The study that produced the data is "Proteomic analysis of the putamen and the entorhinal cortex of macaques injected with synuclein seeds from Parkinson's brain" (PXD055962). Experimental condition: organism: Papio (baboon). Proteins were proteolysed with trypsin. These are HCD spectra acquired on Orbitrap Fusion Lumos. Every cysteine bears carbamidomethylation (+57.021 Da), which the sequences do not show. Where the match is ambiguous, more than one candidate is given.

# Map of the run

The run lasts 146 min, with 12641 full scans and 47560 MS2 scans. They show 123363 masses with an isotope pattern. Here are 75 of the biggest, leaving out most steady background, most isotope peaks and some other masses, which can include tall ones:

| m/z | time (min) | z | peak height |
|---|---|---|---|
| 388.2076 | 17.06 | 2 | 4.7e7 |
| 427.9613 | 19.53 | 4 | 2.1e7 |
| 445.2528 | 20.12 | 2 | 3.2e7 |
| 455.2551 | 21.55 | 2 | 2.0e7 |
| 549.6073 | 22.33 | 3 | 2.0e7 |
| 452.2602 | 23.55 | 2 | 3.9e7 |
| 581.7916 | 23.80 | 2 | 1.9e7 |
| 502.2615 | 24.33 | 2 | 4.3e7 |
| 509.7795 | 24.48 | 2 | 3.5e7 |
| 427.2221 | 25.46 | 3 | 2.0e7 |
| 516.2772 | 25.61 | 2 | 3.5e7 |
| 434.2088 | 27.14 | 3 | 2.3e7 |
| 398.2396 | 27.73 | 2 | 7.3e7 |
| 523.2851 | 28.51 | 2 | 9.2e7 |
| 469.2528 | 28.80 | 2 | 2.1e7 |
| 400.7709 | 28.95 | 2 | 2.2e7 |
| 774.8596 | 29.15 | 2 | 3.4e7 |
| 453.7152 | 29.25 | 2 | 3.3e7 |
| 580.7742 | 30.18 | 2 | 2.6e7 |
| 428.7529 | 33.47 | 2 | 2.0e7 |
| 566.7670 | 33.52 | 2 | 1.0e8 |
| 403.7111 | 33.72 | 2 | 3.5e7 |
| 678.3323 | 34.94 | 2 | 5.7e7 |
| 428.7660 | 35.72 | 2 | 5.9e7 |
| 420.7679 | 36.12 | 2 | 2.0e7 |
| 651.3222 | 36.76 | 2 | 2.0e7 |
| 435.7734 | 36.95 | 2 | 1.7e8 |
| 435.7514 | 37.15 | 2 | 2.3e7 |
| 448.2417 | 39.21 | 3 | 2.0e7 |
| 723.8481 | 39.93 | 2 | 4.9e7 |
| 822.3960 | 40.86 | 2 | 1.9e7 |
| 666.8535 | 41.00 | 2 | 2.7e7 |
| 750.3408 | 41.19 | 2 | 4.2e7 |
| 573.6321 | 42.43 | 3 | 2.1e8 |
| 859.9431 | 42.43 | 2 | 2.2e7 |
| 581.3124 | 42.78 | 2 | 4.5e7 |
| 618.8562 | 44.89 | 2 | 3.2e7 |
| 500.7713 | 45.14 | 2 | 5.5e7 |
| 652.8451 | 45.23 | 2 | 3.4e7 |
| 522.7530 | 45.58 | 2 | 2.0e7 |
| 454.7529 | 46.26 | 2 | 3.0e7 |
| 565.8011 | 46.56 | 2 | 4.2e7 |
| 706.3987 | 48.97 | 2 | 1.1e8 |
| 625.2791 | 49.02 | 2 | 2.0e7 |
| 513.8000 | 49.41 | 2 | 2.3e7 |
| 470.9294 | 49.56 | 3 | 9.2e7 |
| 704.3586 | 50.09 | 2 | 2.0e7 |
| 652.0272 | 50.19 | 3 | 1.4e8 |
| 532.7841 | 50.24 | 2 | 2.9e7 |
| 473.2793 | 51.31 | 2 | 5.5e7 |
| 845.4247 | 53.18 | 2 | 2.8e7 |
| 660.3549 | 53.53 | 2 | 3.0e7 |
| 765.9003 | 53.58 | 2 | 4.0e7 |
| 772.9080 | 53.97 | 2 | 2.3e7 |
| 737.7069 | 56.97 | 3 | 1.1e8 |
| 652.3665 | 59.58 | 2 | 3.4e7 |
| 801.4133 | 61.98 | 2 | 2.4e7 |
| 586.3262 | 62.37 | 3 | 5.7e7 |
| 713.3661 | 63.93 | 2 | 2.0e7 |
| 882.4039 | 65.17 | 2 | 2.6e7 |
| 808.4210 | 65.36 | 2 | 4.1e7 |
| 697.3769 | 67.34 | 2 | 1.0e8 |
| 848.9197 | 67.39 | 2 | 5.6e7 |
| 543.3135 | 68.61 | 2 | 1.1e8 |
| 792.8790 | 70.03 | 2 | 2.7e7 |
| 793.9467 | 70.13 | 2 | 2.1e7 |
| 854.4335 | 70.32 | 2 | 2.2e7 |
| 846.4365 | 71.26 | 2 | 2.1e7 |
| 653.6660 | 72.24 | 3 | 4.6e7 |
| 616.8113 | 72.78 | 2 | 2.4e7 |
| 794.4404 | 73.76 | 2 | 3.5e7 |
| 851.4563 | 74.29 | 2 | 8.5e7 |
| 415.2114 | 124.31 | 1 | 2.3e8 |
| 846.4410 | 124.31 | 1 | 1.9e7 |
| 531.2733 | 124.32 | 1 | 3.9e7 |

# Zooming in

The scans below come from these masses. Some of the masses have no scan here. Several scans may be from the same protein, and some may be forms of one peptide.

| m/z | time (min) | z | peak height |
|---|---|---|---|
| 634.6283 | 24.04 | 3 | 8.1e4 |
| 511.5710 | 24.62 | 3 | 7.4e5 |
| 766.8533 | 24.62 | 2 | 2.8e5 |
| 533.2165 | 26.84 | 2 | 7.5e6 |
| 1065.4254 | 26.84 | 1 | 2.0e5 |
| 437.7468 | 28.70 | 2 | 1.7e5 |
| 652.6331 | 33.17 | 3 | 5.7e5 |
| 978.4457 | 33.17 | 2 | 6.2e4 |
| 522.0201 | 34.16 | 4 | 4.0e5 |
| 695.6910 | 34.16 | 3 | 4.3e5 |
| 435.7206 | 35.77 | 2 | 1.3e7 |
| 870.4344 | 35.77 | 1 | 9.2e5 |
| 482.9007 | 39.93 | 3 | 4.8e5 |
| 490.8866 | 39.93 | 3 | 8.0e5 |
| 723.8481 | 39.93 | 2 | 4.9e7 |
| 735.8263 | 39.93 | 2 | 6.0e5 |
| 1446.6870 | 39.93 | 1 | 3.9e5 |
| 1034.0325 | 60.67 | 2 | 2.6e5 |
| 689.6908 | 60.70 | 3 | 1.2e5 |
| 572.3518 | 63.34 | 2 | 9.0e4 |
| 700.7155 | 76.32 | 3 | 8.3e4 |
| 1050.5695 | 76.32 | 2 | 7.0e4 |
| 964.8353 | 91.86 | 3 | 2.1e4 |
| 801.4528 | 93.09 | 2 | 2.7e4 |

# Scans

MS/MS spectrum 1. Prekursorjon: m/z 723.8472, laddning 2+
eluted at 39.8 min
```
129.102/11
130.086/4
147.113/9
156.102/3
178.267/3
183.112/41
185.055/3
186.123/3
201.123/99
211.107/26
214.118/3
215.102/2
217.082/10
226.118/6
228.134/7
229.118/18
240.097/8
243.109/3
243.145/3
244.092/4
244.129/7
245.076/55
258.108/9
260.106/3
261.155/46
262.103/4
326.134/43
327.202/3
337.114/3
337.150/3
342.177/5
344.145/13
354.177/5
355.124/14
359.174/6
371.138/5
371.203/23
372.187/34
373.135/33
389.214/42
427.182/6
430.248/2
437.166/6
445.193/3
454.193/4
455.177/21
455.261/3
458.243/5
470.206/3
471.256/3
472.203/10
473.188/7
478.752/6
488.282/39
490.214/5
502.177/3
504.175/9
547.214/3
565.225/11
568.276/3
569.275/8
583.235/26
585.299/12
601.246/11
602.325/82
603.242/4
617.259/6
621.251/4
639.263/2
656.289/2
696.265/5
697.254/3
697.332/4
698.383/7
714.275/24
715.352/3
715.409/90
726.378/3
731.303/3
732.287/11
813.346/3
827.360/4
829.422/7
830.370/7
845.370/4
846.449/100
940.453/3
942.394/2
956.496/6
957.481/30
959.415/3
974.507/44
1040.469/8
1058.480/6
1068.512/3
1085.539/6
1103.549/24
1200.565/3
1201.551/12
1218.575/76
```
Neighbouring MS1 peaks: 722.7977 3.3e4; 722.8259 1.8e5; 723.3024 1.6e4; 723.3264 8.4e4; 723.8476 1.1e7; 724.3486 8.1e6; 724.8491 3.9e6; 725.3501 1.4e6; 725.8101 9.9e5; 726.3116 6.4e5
Hits:
- EVDEQMLNVQNK, almost certain
Protein: Tubulin beta chain (TUBB4B, A0A2I3LVF9, Papio anubis)
Interpreted peaks:
  147.113 y1
  261.155 y2
  389.214 y3
  488.282 y4
  602.325 y5
  715.409 y6
  846.449 y7
  974.507 y8
  1103.549 y9
  1218.575 y10
  229.118 b2
  344.145 b3
  473.188 b4
  601.246 b5
  732.287 b6
  845.370 b7
  959.415 b8
  1058.480 b9
  129.102 y1-H2O
  130.086 y1-NH3
  243.145 y2-H2O
  244.129 y2-NH3
  371.203 y3-H2O
  372.187 y3-NH3
  471.256 y4-NH3
  585.299 y5-NH3
  698.383 y6-NH3
  829.422 y7-NH3
  957.481 y8-NH3
  1085.539 y9-H2O
  1200.565 y10-H2O
  1201.551 y10-NH3
  211.107 b2-H2O
  326.134 b3-H2O
  455.177 b4-H2O
  583.235 b5-H2O
  714.275 b6-H2O
  827.360 b7-H2O
  942.394 b8-NH3
  1040.469 b9-H2O
  201.123 a2
  445.193 a4
  186.123 internal NV-CO
  214.118 internal NV
  215.102 internal VD
  217.082 internal DE-CO
  228.134 internal LN
  240.097 internal EQ-H2O
  243.109 internal QN
  245.076 internal DE
  258.108 internal EQ
  260.106 internal QM
  327.202 internal LNV
  342.177 internal NVQ
  355.124 internal DEQ-H2O
  359.174 internal MLN
  373.135 internal DEQ
  455.261 internal LNVQ
  458.243 internal MLNV
  472.203 internal VDEQ
  504.175 internal DEQM

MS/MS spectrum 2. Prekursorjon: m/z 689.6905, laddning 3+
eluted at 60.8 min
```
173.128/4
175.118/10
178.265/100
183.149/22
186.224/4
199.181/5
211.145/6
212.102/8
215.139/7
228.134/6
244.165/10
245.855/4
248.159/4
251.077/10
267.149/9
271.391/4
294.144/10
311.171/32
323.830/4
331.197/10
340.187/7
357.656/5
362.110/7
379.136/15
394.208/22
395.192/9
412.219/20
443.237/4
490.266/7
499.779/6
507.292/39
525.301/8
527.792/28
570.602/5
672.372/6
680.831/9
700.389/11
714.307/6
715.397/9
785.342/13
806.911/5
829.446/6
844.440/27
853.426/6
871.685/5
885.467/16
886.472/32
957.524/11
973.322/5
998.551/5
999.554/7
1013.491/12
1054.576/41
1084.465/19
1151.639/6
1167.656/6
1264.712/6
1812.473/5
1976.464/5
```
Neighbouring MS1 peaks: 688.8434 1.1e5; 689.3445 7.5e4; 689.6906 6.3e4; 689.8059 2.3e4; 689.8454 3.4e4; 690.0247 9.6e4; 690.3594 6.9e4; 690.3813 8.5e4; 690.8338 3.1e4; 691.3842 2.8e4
Hits:
- ATESGAQSAPLPIEGVDISPK, highly likely
Protein: peptidylprolyl isomerase (FKBP4, A0A096MZS2, Papio anubis)
Interpreted peaks:
  244.165 y2
  331.197 y3
  715.397 y7
  844.440 y8
  957.524 y9
  1054.576 y10
  527.792 y10++
  1167.656 y11
  1264.712 y12
  1013.491 b11
  714.307 b8-H2O
  785.342 b9-H2O
  340.187 internal PIE

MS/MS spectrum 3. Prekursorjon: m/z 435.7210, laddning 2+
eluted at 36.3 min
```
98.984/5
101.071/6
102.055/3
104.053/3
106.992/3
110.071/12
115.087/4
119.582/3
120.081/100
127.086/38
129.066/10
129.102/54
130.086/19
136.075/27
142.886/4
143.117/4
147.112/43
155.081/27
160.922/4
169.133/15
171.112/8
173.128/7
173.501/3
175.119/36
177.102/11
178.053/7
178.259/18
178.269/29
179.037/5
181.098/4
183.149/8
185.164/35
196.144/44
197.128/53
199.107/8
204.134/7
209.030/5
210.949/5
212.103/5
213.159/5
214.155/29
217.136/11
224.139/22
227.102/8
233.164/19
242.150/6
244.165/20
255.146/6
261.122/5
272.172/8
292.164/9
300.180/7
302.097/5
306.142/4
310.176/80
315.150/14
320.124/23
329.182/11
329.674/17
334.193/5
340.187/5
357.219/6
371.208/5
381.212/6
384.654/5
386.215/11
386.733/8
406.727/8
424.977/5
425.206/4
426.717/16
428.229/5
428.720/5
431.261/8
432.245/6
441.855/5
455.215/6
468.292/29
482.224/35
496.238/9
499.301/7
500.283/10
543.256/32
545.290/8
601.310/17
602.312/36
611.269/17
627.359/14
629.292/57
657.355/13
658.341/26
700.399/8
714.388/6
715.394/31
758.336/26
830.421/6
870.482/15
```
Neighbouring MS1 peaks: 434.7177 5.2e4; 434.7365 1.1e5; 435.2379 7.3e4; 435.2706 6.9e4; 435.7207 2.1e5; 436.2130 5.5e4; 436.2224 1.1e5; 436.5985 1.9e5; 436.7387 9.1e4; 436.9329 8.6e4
Hits:
- QIFGDYK, almost certain
Protein: Myelin proteolipid protein (PLP1, A0A096NXY6, Papio anubis)
Interpreted peaks:
  147.112 y1
  310.176 y2
  425.206 y3
  482.224 y4
  629.292 y5
  315.150 y5++
  242.150 b2
  129.102 y1-H2O
  130.086 y1-NH3
  292.164 y2-H2O
  306.142 y5-H2O++
  224.139 b2-H2O
  371.208 b3-H2O
  428.229 b4-H2O
  543.256 b5-H2O
  101.071 a1
  214.155 a2
  426.717 parent-H2O++
  320.124 internal FGD
  120.081 immonium F
  136.075 immonium Y
Looks chimeric with: IFDDAYK/2 at m/z 436.21, with y3 381.212, y4 496.238, y5 611.269, y6 758.336

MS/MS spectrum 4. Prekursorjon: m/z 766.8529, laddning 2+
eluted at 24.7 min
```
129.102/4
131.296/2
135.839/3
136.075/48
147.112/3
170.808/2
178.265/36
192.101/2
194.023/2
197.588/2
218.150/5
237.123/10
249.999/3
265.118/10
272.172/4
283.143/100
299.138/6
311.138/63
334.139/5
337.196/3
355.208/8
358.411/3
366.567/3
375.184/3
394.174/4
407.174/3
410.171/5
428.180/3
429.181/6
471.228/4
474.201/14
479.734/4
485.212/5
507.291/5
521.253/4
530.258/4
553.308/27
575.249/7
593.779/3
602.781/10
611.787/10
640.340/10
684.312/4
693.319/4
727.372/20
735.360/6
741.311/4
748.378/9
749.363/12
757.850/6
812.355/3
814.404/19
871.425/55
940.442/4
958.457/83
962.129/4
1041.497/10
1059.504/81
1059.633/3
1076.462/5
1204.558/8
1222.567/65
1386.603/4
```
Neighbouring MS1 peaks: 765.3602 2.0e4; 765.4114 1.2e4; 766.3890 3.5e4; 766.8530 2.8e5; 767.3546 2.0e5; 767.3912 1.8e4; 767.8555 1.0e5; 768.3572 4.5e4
Hits:
- FYYTSGSSSPTHAK, almost certain
Protein: Claudin (CLDN11, A0A8I5NFZ2, Papio anubis)
Interpreted peaks:
  147.112 y1
  218.150 y2
  355.208 y3
  553.308 y5
  640.340 y6
  727.372 y7
  814.404 y8
  871.425 y9
  958.457 y10
  479.734 y10++
  1059.504 y11
  530.258 y11++
  1222.567 y12
  611.787 y12++
  693.319 y13++
  311.138 b2
  474.201 b3
  575.249 b4
  1386.603 b13
  129.102 y1-H2O
  337.196 y3-H2O
  940.442 y10-H2O
  1041.497 y11-H2O
  521.253 y11-H2O++
  1204.558 y12-H2O
  602.781 y12-H2O++
  684.312 y13-H2O++
  283.143 a2
  757.850 parent-H2O++
  237.123 internal YT-CO
  265.118 internal YT
  410.171 internal YYT-H2O
  428.180 internal YYT
  136.075 immonium Y

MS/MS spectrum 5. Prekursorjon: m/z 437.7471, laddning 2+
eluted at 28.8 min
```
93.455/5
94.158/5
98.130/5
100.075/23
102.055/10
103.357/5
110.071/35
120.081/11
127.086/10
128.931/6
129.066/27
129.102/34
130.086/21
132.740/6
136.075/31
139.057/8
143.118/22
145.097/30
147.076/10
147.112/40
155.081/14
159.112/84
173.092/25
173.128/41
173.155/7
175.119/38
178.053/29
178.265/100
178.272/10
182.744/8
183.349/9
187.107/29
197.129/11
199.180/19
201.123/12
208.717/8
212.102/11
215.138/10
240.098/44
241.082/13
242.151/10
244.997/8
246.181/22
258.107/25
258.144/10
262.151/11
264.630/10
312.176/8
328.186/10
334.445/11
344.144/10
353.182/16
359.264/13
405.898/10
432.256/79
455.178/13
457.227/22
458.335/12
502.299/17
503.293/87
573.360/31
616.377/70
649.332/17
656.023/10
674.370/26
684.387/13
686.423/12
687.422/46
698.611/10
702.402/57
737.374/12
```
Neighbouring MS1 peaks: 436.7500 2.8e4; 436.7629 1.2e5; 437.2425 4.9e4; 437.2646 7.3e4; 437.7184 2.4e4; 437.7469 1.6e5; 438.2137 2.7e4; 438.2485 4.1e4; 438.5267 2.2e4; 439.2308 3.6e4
Hits:
- ATEDVLVK, almost certain
Protein: Calsyntenin-1 (CLSTN1, A0A096MSE3, Papio anubis)
Interpreted peaks:
  147.112 y1
  246.181 y2
  359.264 y3
  458.335 y4
  573.360 y5
  702.402 y6
  173.092 b2
  129.102 y1-H2O
  130.086 y1-NH3
  684.387 y6-H2O
  155.081 b2-H2O
  145.097 a2
  102.055 immonium E

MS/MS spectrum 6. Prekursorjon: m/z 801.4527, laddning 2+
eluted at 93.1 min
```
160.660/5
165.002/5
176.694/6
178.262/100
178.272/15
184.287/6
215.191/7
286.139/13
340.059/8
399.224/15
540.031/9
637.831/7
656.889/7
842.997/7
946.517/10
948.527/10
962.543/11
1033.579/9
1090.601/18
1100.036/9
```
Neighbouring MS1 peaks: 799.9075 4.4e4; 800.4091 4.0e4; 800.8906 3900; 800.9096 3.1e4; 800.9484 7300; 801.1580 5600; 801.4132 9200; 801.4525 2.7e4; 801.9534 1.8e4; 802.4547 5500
Hits:
- [Acetyl]-SVGIIGAGQLAYALAR, highly likely
Protein: Pyrroline-5-carboxylate reductase (PYCR2, A0A096MRV9, Papio anubis)
Interpreted peaks:
  962.543 y9
  1033.579 y10
  1090.601 y11
  286.139 b3
  399.224 b4

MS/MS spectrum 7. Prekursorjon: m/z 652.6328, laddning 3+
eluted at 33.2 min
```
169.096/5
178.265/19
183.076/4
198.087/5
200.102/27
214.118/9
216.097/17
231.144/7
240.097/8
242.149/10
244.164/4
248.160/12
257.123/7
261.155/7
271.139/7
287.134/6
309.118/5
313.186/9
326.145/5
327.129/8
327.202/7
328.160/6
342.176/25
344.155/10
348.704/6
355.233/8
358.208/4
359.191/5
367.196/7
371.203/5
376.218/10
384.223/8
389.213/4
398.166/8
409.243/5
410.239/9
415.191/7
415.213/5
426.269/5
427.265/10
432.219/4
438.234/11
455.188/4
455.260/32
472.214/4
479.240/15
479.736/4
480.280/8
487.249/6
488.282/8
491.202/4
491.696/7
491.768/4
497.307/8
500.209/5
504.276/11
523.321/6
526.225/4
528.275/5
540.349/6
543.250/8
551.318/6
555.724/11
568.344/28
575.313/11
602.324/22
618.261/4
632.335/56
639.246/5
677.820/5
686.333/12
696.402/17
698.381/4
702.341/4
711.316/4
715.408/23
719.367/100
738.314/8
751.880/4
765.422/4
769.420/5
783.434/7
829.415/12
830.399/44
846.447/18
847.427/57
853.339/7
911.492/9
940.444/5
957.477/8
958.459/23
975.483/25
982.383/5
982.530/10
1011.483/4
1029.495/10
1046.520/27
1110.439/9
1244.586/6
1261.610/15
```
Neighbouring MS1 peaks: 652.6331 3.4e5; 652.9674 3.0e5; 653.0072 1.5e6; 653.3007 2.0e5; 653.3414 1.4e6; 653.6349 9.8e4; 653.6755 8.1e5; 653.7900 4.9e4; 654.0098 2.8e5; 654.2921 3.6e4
Compared with scan 1, the neutral mass is about 509.20 Da heavier. The peaks in common include that scan's y2, y3, y4, y5, y6 and y7. Moved by the same mass: that scan's b2 to 738.314 (b6 here), b3 to 853.339 (b7 here), b4 to 982.383 (b8 here), b5 to 1110.439 (b9 here).
Hits:
- M[Oxidation]SM[Oxidation]KEVDEQMLNVQNK, almost certain
Protein: Tubulin beta chain (TUBB4B, A0A2I3LVF9, Papio anubis)
Interpreted peaks:
  261.155 y2
  389.213 y3
  488.282 y4
  602.324 y5
  715.408 y6
  358.208 y6++
  846.447 y7
  639.246 b5
  738.314 b6
  853.339 b7
  982.383 b8
  491.696 b8++
  1110.439 b9
  555.724 b9++
  371.203 y3-H2O
  698.381 y6-NH3
  829.415 y7-NH3
  415.213 y7-NH3++
  957.477 y8-NH3
  479.240 y8-NH3++
Looks chimeric with: AAAQLLQSQAQQSGAQQTK/3 at m/z 653.01, with b3 214.118, y2 248.160, b4 342.176, y3 376.218, b5 455.260, y4 504.276, b6 568.344, y5 575.313, y6 632.335, b7 696.402, y7 719.367, b8 783.434, y8 847.427, b9 911.492, y9 975.483, b10 982.530, y10 1046.520, y12 1261.610

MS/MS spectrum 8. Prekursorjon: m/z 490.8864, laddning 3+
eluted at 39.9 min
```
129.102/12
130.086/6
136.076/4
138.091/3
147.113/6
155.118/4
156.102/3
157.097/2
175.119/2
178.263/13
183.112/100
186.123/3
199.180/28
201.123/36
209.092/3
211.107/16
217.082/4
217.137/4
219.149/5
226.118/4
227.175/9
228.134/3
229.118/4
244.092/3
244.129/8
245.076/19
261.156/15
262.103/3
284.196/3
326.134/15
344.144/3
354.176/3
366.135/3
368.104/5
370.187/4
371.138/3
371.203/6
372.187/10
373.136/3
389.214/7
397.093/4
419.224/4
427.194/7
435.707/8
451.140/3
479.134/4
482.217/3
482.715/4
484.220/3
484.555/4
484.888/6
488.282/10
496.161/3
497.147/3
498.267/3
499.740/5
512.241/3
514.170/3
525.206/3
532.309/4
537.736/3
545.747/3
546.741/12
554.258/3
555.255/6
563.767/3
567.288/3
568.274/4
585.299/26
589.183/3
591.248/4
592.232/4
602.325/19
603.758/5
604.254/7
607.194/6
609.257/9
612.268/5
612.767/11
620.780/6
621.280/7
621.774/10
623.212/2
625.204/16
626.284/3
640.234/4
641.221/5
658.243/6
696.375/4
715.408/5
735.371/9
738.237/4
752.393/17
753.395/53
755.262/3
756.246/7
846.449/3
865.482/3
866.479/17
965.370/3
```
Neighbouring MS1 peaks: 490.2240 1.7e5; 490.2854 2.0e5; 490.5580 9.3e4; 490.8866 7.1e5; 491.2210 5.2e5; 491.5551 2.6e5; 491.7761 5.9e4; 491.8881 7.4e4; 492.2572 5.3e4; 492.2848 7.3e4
Compared with scan 1, this peptide measures about 23.96 Da heavier. Recurring here: scan 1's b3, y1, y2, y3, y4, y5, y6 and y7. Shifted by that mass: scan 1's b4 to 497.147, b5 to 625.204, b6 to 756.246.
Hits:
- EVDEQMLNVQNK and an aluminium ion in place of three protons (+23.958 Da), position not fixed by the fragments, highly likely
Protein: Tubulin beta chain (TUBB4B, A0A2I3LVF9, Papio anubis)
Interpreted peaks:
  147.113 y1
  261.156 y2
  389.214 y3
  488.282 y4
  602.325 y5
  715.408 y6
  846.449 y7
  621.774 y10++
  229.118 b2
  344.144 b3
  497.147 b4
  625.204 b5
  756.246 b6
  129.102 y1-H2O
  130.086 y1-NH3
  244.129 y2-NH3
  371.203 y3-H2O
  372.187 y3-NH3
  585.299 y5-NH3
  555.255 y9-H2O++
  612.767 y10-H2O++
  211.107 b2-H2O
  326.134 b3-H2O
  479.134 b4-H2O
  607.194 b5-H2O
  738.237 b6-H2O
  201.123 a2
  484.888 parent-H2O+++
  368.104 internal VDE[Cation:Al]
  397.093 internal DE[Cation:Al]Q
  496.161 internal VDE[Cation:Al]Q

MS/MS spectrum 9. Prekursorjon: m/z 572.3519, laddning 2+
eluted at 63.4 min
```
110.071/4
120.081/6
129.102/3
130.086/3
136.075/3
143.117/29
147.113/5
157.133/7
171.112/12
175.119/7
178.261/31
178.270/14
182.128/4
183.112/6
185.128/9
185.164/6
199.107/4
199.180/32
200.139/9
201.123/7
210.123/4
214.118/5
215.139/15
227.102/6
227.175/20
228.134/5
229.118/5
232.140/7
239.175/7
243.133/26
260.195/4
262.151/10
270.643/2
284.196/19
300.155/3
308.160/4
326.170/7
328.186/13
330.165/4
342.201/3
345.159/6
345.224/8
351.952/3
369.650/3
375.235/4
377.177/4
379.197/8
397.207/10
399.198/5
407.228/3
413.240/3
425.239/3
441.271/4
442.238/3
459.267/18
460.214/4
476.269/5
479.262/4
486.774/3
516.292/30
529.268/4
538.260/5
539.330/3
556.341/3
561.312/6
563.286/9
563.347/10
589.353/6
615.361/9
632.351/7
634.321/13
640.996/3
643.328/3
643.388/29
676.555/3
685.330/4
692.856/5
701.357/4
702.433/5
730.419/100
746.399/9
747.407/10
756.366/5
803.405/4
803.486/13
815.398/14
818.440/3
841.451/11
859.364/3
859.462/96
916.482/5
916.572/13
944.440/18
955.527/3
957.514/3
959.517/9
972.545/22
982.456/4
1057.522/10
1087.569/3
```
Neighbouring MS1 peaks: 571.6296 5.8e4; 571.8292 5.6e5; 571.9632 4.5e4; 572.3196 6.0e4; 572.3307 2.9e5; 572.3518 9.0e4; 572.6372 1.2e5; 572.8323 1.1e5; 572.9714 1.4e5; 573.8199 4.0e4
Hits:
- QVITLLSELK, highly likely
Protein: Acetyl-CoA acyltransferase 1 (ACAA1, A0A096NFA1, Papio anubis)
Interpreted peaks:
  147.113 y1
  260.195 y2
  476.269 y4
  589.353 y5
  702.433 y6
  803.486 y7
  916.572 y8
  228.134 b2
  129.102 y1-H2O
  130.086 y1-NH3
  210.123 b2-H2O
  425.239 b4-NH3
  200.139 a2
  563.347 parent-H2O++
Looks chimeric with: GLIESALNLGR/2 at m/z 571.83, with b2 171.112, y1 175.119, y2 232.140, b3 284.196, y3 345.224, b4 413.240, y4 459.267, y6 643.388, y7 730.419, y8 859.462, y9 972.545

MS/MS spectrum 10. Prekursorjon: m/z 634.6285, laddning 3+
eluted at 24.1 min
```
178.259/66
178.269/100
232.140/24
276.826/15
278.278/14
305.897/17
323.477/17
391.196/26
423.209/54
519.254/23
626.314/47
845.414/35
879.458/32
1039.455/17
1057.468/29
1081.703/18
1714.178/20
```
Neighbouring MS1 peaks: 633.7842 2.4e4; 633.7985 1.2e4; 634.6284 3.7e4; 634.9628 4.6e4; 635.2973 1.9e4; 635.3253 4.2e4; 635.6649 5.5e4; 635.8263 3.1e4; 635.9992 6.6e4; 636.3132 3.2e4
Hits:
- ATQQQHDFTPTQTADGR, about even
Protein: DNA-dependent protein kinase catalytic subunit (PRKDC, A0A096NQQ5, Papio anubis), if the peptide is right
Interpreted peaks:
  232.140 y2
  519.254 y5
  845.414 y8
  423.209 y8++
  1057.468 b9
  1039.455 b9-H2O

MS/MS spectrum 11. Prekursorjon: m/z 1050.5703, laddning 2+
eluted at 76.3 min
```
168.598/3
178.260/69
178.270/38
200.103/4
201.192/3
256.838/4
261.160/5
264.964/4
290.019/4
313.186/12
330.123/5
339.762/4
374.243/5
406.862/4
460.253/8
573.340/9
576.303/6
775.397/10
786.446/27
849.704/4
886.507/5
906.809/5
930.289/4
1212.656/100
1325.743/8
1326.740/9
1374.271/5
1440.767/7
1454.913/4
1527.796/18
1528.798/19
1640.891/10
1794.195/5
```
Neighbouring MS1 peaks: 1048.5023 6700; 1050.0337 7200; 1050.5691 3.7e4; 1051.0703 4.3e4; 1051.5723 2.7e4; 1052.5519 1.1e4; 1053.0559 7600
Hits:
- IAQFLSDIPETVPLSTVNR, highly likely
Protein: Acetyl-CoA acyltransferase 1 (ACAA1, A0A096NFA1, Papio anubis)
Interpreted peaks:
  576.303 y5
  786.446 y7
  1212.656 y11
  1325.743 y12
  1440.767 y13
  1527.796 y14
  1640.891 y15
  313.186 b3
  460.253 b4
  573.340 b5
  775.397 b7
  200.103 internal AQ
  261.160 internal FL
  1326.740 y12 13C
  1528.798 y14 13C

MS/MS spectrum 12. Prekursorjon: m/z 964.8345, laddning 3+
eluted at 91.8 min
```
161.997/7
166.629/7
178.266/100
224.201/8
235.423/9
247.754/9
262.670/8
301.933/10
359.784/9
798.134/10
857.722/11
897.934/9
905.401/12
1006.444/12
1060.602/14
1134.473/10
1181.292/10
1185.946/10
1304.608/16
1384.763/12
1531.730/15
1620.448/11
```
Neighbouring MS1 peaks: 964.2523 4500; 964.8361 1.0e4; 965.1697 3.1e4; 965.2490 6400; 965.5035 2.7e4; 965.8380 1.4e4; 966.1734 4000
Hits:
- TPPPELLQALTTVGGIGQLTAAEEESGGR, about even
Protein: Huntingtin (HTT, A0A096ML42, Papio anubis), if the peptide is right
Interpreted peaks:
  905.401 y9
  1006.444 y10
  1304.608 y13
  1531.730 y16
  1060.602 b10

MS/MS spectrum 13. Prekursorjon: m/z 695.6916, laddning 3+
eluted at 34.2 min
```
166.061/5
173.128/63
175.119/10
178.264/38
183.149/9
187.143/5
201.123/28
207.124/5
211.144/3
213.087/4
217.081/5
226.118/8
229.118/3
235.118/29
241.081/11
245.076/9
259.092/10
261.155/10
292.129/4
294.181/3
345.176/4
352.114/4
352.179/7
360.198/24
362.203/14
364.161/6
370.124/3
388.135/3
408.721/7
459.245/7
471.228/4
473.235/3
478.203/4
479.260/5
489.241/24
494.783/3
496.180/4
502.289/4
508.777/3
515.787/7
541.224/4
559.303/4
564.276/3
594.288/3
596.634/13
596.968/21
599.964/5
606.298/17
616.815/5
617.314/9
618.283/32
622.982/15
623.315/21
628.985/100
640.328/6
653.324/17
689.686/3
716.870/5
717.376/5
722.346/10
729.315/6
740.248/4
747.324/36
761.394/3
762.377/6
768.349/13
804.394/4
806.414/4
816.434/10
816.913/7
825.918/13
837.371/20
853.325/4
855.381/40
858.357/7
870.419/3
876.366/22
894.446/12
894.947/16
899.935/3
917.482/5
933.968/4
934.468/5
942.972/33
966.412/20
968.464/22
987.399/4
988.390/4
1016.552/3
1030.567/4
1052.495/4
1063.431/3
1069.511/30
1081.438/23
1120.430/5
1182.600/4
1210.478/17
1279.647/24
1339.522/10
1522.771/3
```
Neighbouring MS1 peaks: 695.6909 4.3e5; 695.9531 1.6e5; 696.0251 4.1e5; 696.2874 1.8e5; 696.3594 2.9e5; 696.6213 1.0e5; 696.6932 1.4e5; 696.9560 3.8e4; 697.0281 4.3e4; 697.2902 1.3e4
Hits:
- SLPHENKPLTLSDYQTNK, almost certain
Protein: Cystatin-B (A0A096NIL5, Papio anubis)
Interpreted peaks:
  261.155 y2
  362.203 y3
  653.324 y5
  768.349 y6
  855.381 y7
  968.464 y8
  1069.511 y9
  1182.600 y10
  1279.647 y11
  640.328 y11++
  761.394 y13++
  825.918 y14++
  894.446 y15++
  596.634 y15+++
  942.972 y16++
  628.985 y16+++
  201.123 b2
  564.276 b5
  806.414 b7
  1016.552 b9
  508.777 b9++
  559.303 b10++
  716.870 b13++
  345.176 y3-NH3
  473.235 y4-NH3
  837.371 y7-H2O
  1052.495 y9-NH3
  816.913 y14-H2O++
  933.968 y16-H2O++
  934.468 y16-NH3++
  173.128 a2
  689.686 parent-H2O+++
  364.161 internal PHE
  478.203 internal PHEN
  606.298 internal PHENK
  596.968 y15+++ 13C
  717.376 b13++ 13C
  894.947 y15++ 13C
Looks chimeric with: DLIHDQDEDEEEEEGQR/3 at m/z 695.95, with y1 175.119, b2 229.118, y3 360.198, b4 479.260, y4 489.241, b5 594.288, y5 618.283, b6 722.346, y6 747.324, y7 876.366, b8 966.412, b9 1081.438, y9 1120.430, b10 1210.478, b11 1339.522

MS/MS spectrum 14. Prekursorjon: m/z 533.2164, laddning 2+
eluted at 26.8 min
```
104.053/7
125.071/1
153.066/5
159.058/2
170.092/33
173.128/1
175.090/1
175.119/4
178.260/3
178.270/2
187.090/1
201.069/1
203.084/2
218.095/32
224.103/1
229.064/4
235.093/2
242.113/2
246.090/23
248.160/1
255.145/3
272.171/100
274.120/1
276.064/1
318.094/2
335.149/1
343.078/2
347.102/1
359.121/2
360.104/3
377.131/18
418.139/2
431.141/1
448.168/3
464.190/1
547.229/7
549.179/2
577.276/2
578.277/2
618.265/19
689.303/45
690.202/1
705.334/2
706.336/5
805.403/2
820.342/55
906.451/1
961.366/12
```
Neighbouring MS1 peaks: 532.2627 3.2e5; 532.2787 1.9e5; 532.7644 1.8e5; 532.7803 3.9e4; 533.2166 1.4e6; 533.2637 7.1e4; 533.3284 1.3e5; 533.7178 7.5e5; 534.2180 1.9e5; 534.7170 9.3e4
Hits:
- NMMAACDPR, almost certain
Protein: Tubulin beta chain (TUBB4B, A0A2I3LVF9, Papio anubis)
Interpreted peaks:
  175.119 y1
  272.171 y2
  547.229 y4
  274.120 y4++
  618.265 y5
  689.303 y6
  820.342 y7
  246.090 b2
  377.131 b3
  448.168 b4
  255.145 y2-NH3
  229.064 b2-NH3
  359.121 b3-H2O
  360.104 b3-NH3
  431.141 b4-NH3
  218.095 a2
  175.090 internal MA-CO
  203.084 internal MA
  276.064 internal CD
  347.102 internal ACD
  418.139 internal AACD
  104.053 immonium M

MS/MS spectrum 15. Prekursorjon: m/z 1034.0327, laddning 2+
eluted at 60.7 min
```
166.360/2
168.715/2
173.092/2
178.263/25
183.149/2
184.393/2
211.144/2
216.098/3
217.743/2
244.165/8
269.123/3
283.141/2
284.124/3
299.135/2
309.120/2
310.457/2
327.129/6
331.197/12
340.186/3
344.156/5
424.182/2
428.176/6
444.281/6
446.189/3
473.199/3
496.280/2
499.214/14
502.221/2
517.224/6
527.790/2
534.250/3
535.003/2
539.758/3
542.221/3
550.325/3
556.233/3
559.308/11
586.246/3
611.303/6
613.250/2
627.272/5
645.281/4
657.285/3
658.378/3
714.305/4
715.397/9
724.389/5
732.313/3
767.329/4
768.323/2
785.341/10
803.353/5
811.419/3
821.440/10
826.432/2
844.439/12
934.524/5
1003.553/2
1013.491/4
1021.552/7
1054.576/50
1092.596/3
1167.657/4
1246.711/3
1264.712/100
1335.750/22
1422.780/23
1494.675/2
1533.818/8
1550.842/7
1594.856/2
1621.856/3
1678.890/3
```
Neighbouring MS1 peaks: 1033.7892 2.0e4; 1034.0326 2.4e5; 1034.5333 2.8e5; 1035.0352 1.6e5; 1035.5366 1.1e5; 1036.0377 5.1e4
Same neutral mass as scan 2, in a different charge state and at about the same time. Recurring here: scan 2's y2, y3, y7, y8, y10, y10++, y11 and y12.
Hits:
- ATESGAQSAPLPIEGVDISPK, almost certain
Protein: peptidylprolyl isomerase (FKBP4, A0A096MZS2, Papio anubis)
Interpreted peaks:
  244.165 y2
  331.197 y3
  444.281 y4
  559.308 y5
  658.378 y6
  715.397 y7
  844.439 y8
  1054.576 y10
  527.790 y10++
  1167.657 y11
  1264.712 y12
  1335.750 y13
  1422.780 y14
  1550.842 y15
  1678.890 y17
  173.092 b2
  446.189 b5
  517.224 b6
  645.281 b7
  732.313 b8
  803.353 b9
  1013.491 b11
  826.432 y8-H2O
  1246.711 y12-H2O
  1533.818 y15-NH3
  284.124 b3-H2O
  428.176 b5-H2O
  499.214 b6-H2O
  627.272 b7-H2O
  714.305 b8-H2O
  785.341 b9-H2O
  183.149 internal PL-CO
  211.144 internal PL
  216.098 internal QS
  340.186 internal PIE
  344.156 internal SGAQ
  550.325 internal PLPIE
  611.303 internal PIEGVD

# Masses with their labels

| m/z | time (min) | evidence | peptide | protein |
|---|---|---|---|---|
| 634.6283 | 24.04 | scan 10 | ATQQQHDFTPTQTADGR (uncertain) | PRKDC, if the peptide is right |
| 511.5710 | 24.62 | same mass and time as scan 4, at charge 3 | FYYTSGSSSPTHAK | CLDN11 |
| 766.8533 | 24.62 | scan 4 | FYYTSGSSSPTHAK | CLDN11 |
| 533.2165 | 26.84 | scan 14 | NMMAACDPR | TUBB4B |
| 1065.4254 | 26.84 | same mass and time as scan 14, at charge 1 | NMMAACDPR | TUBB4B |
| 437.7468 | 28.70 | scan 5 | ATEDVLVK | CLSTN1 |
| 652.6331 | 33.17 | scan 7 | M[Oxidation]SM[Oxidation]KEVDEQMLNVQNK | TUBB4B |
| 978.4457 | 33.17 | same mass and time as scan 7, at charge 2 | M[Oxidation]SM[Oxidation]KEVDEQMLNVQNK | TUBB4B |
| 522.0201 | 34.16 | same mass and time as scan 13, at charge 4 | SLPHENKPLTLSDYQTNK | Cystatin-B (A0A096NIL5) |
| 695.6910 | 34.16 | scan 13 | SLPHENKPLTLSDYQTNK | Cystatin-B (A0A096NIL5) |
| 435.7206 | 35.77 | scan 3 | QIFGDYK | PLP1 |
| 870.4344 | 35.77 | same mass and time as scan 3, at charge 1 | QIFGDYK | PLP1 |
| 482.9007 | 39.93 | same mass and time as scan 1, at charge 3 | EVDEQMLNVQNK | TUBB4B |
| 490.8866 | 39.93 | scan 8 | EVDEQMLNVQNK with an aluminium ion in place of three protons (+23.958 Da) (unlocalised) | TUBB4B |
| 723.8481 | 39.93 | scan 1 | EVDEQMLNVQNK | TUBB4B |
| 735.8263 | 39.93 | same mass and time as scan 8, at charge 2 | EVDEQMLNVQNK + an aluminium ion in place of three protons (+23.958 Da) (site open) | TUBB4B |
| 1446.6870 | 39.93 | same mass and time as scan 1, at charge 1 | EVDEQMLNVQNK | TUBB4B |
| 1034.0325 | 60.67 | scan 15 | ATESGAQSAPLPIEGVDISPK | FKBP4 |
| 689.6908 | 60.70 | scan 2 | ATESGAQSAPLPIEGVDISPK | FKBP4 |
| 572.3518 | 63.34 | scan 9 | QVITLLSELK | ACAA1 |
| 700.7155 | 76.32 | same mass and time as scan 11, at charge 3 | IAQFLSDIPETVPLSTVNR | ACAA1 |
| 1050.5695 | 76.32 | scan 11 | IAQFLSDIPETVPLSTVNR | ACAA1 |
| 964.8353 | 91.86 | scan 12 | TPPPELLQALTTVGGIGQLTAAEEESGGR (uncertain) | HTT, if the peptide is right |
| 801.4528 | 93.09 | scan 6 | [Acetyl]-SVGIIGAGQLAYALAR | PYCR2 |

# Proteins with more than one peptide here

- Scans 1, 7, 8 and 14: 3 peptides of Tubulin beta chain (TUBB4B, A0A2I3LVF9, Papio anubis). These scans cover residues 298-306 and 321-336 of its 445 residues.
- Scans 9 and 11: 2 peptides of Acetyl-CoA acyltransferase 1 (ACAA1, A0A096NFA1, Papio anubis). These scans cover residues 133-151 and 416-425 of its 454 residues.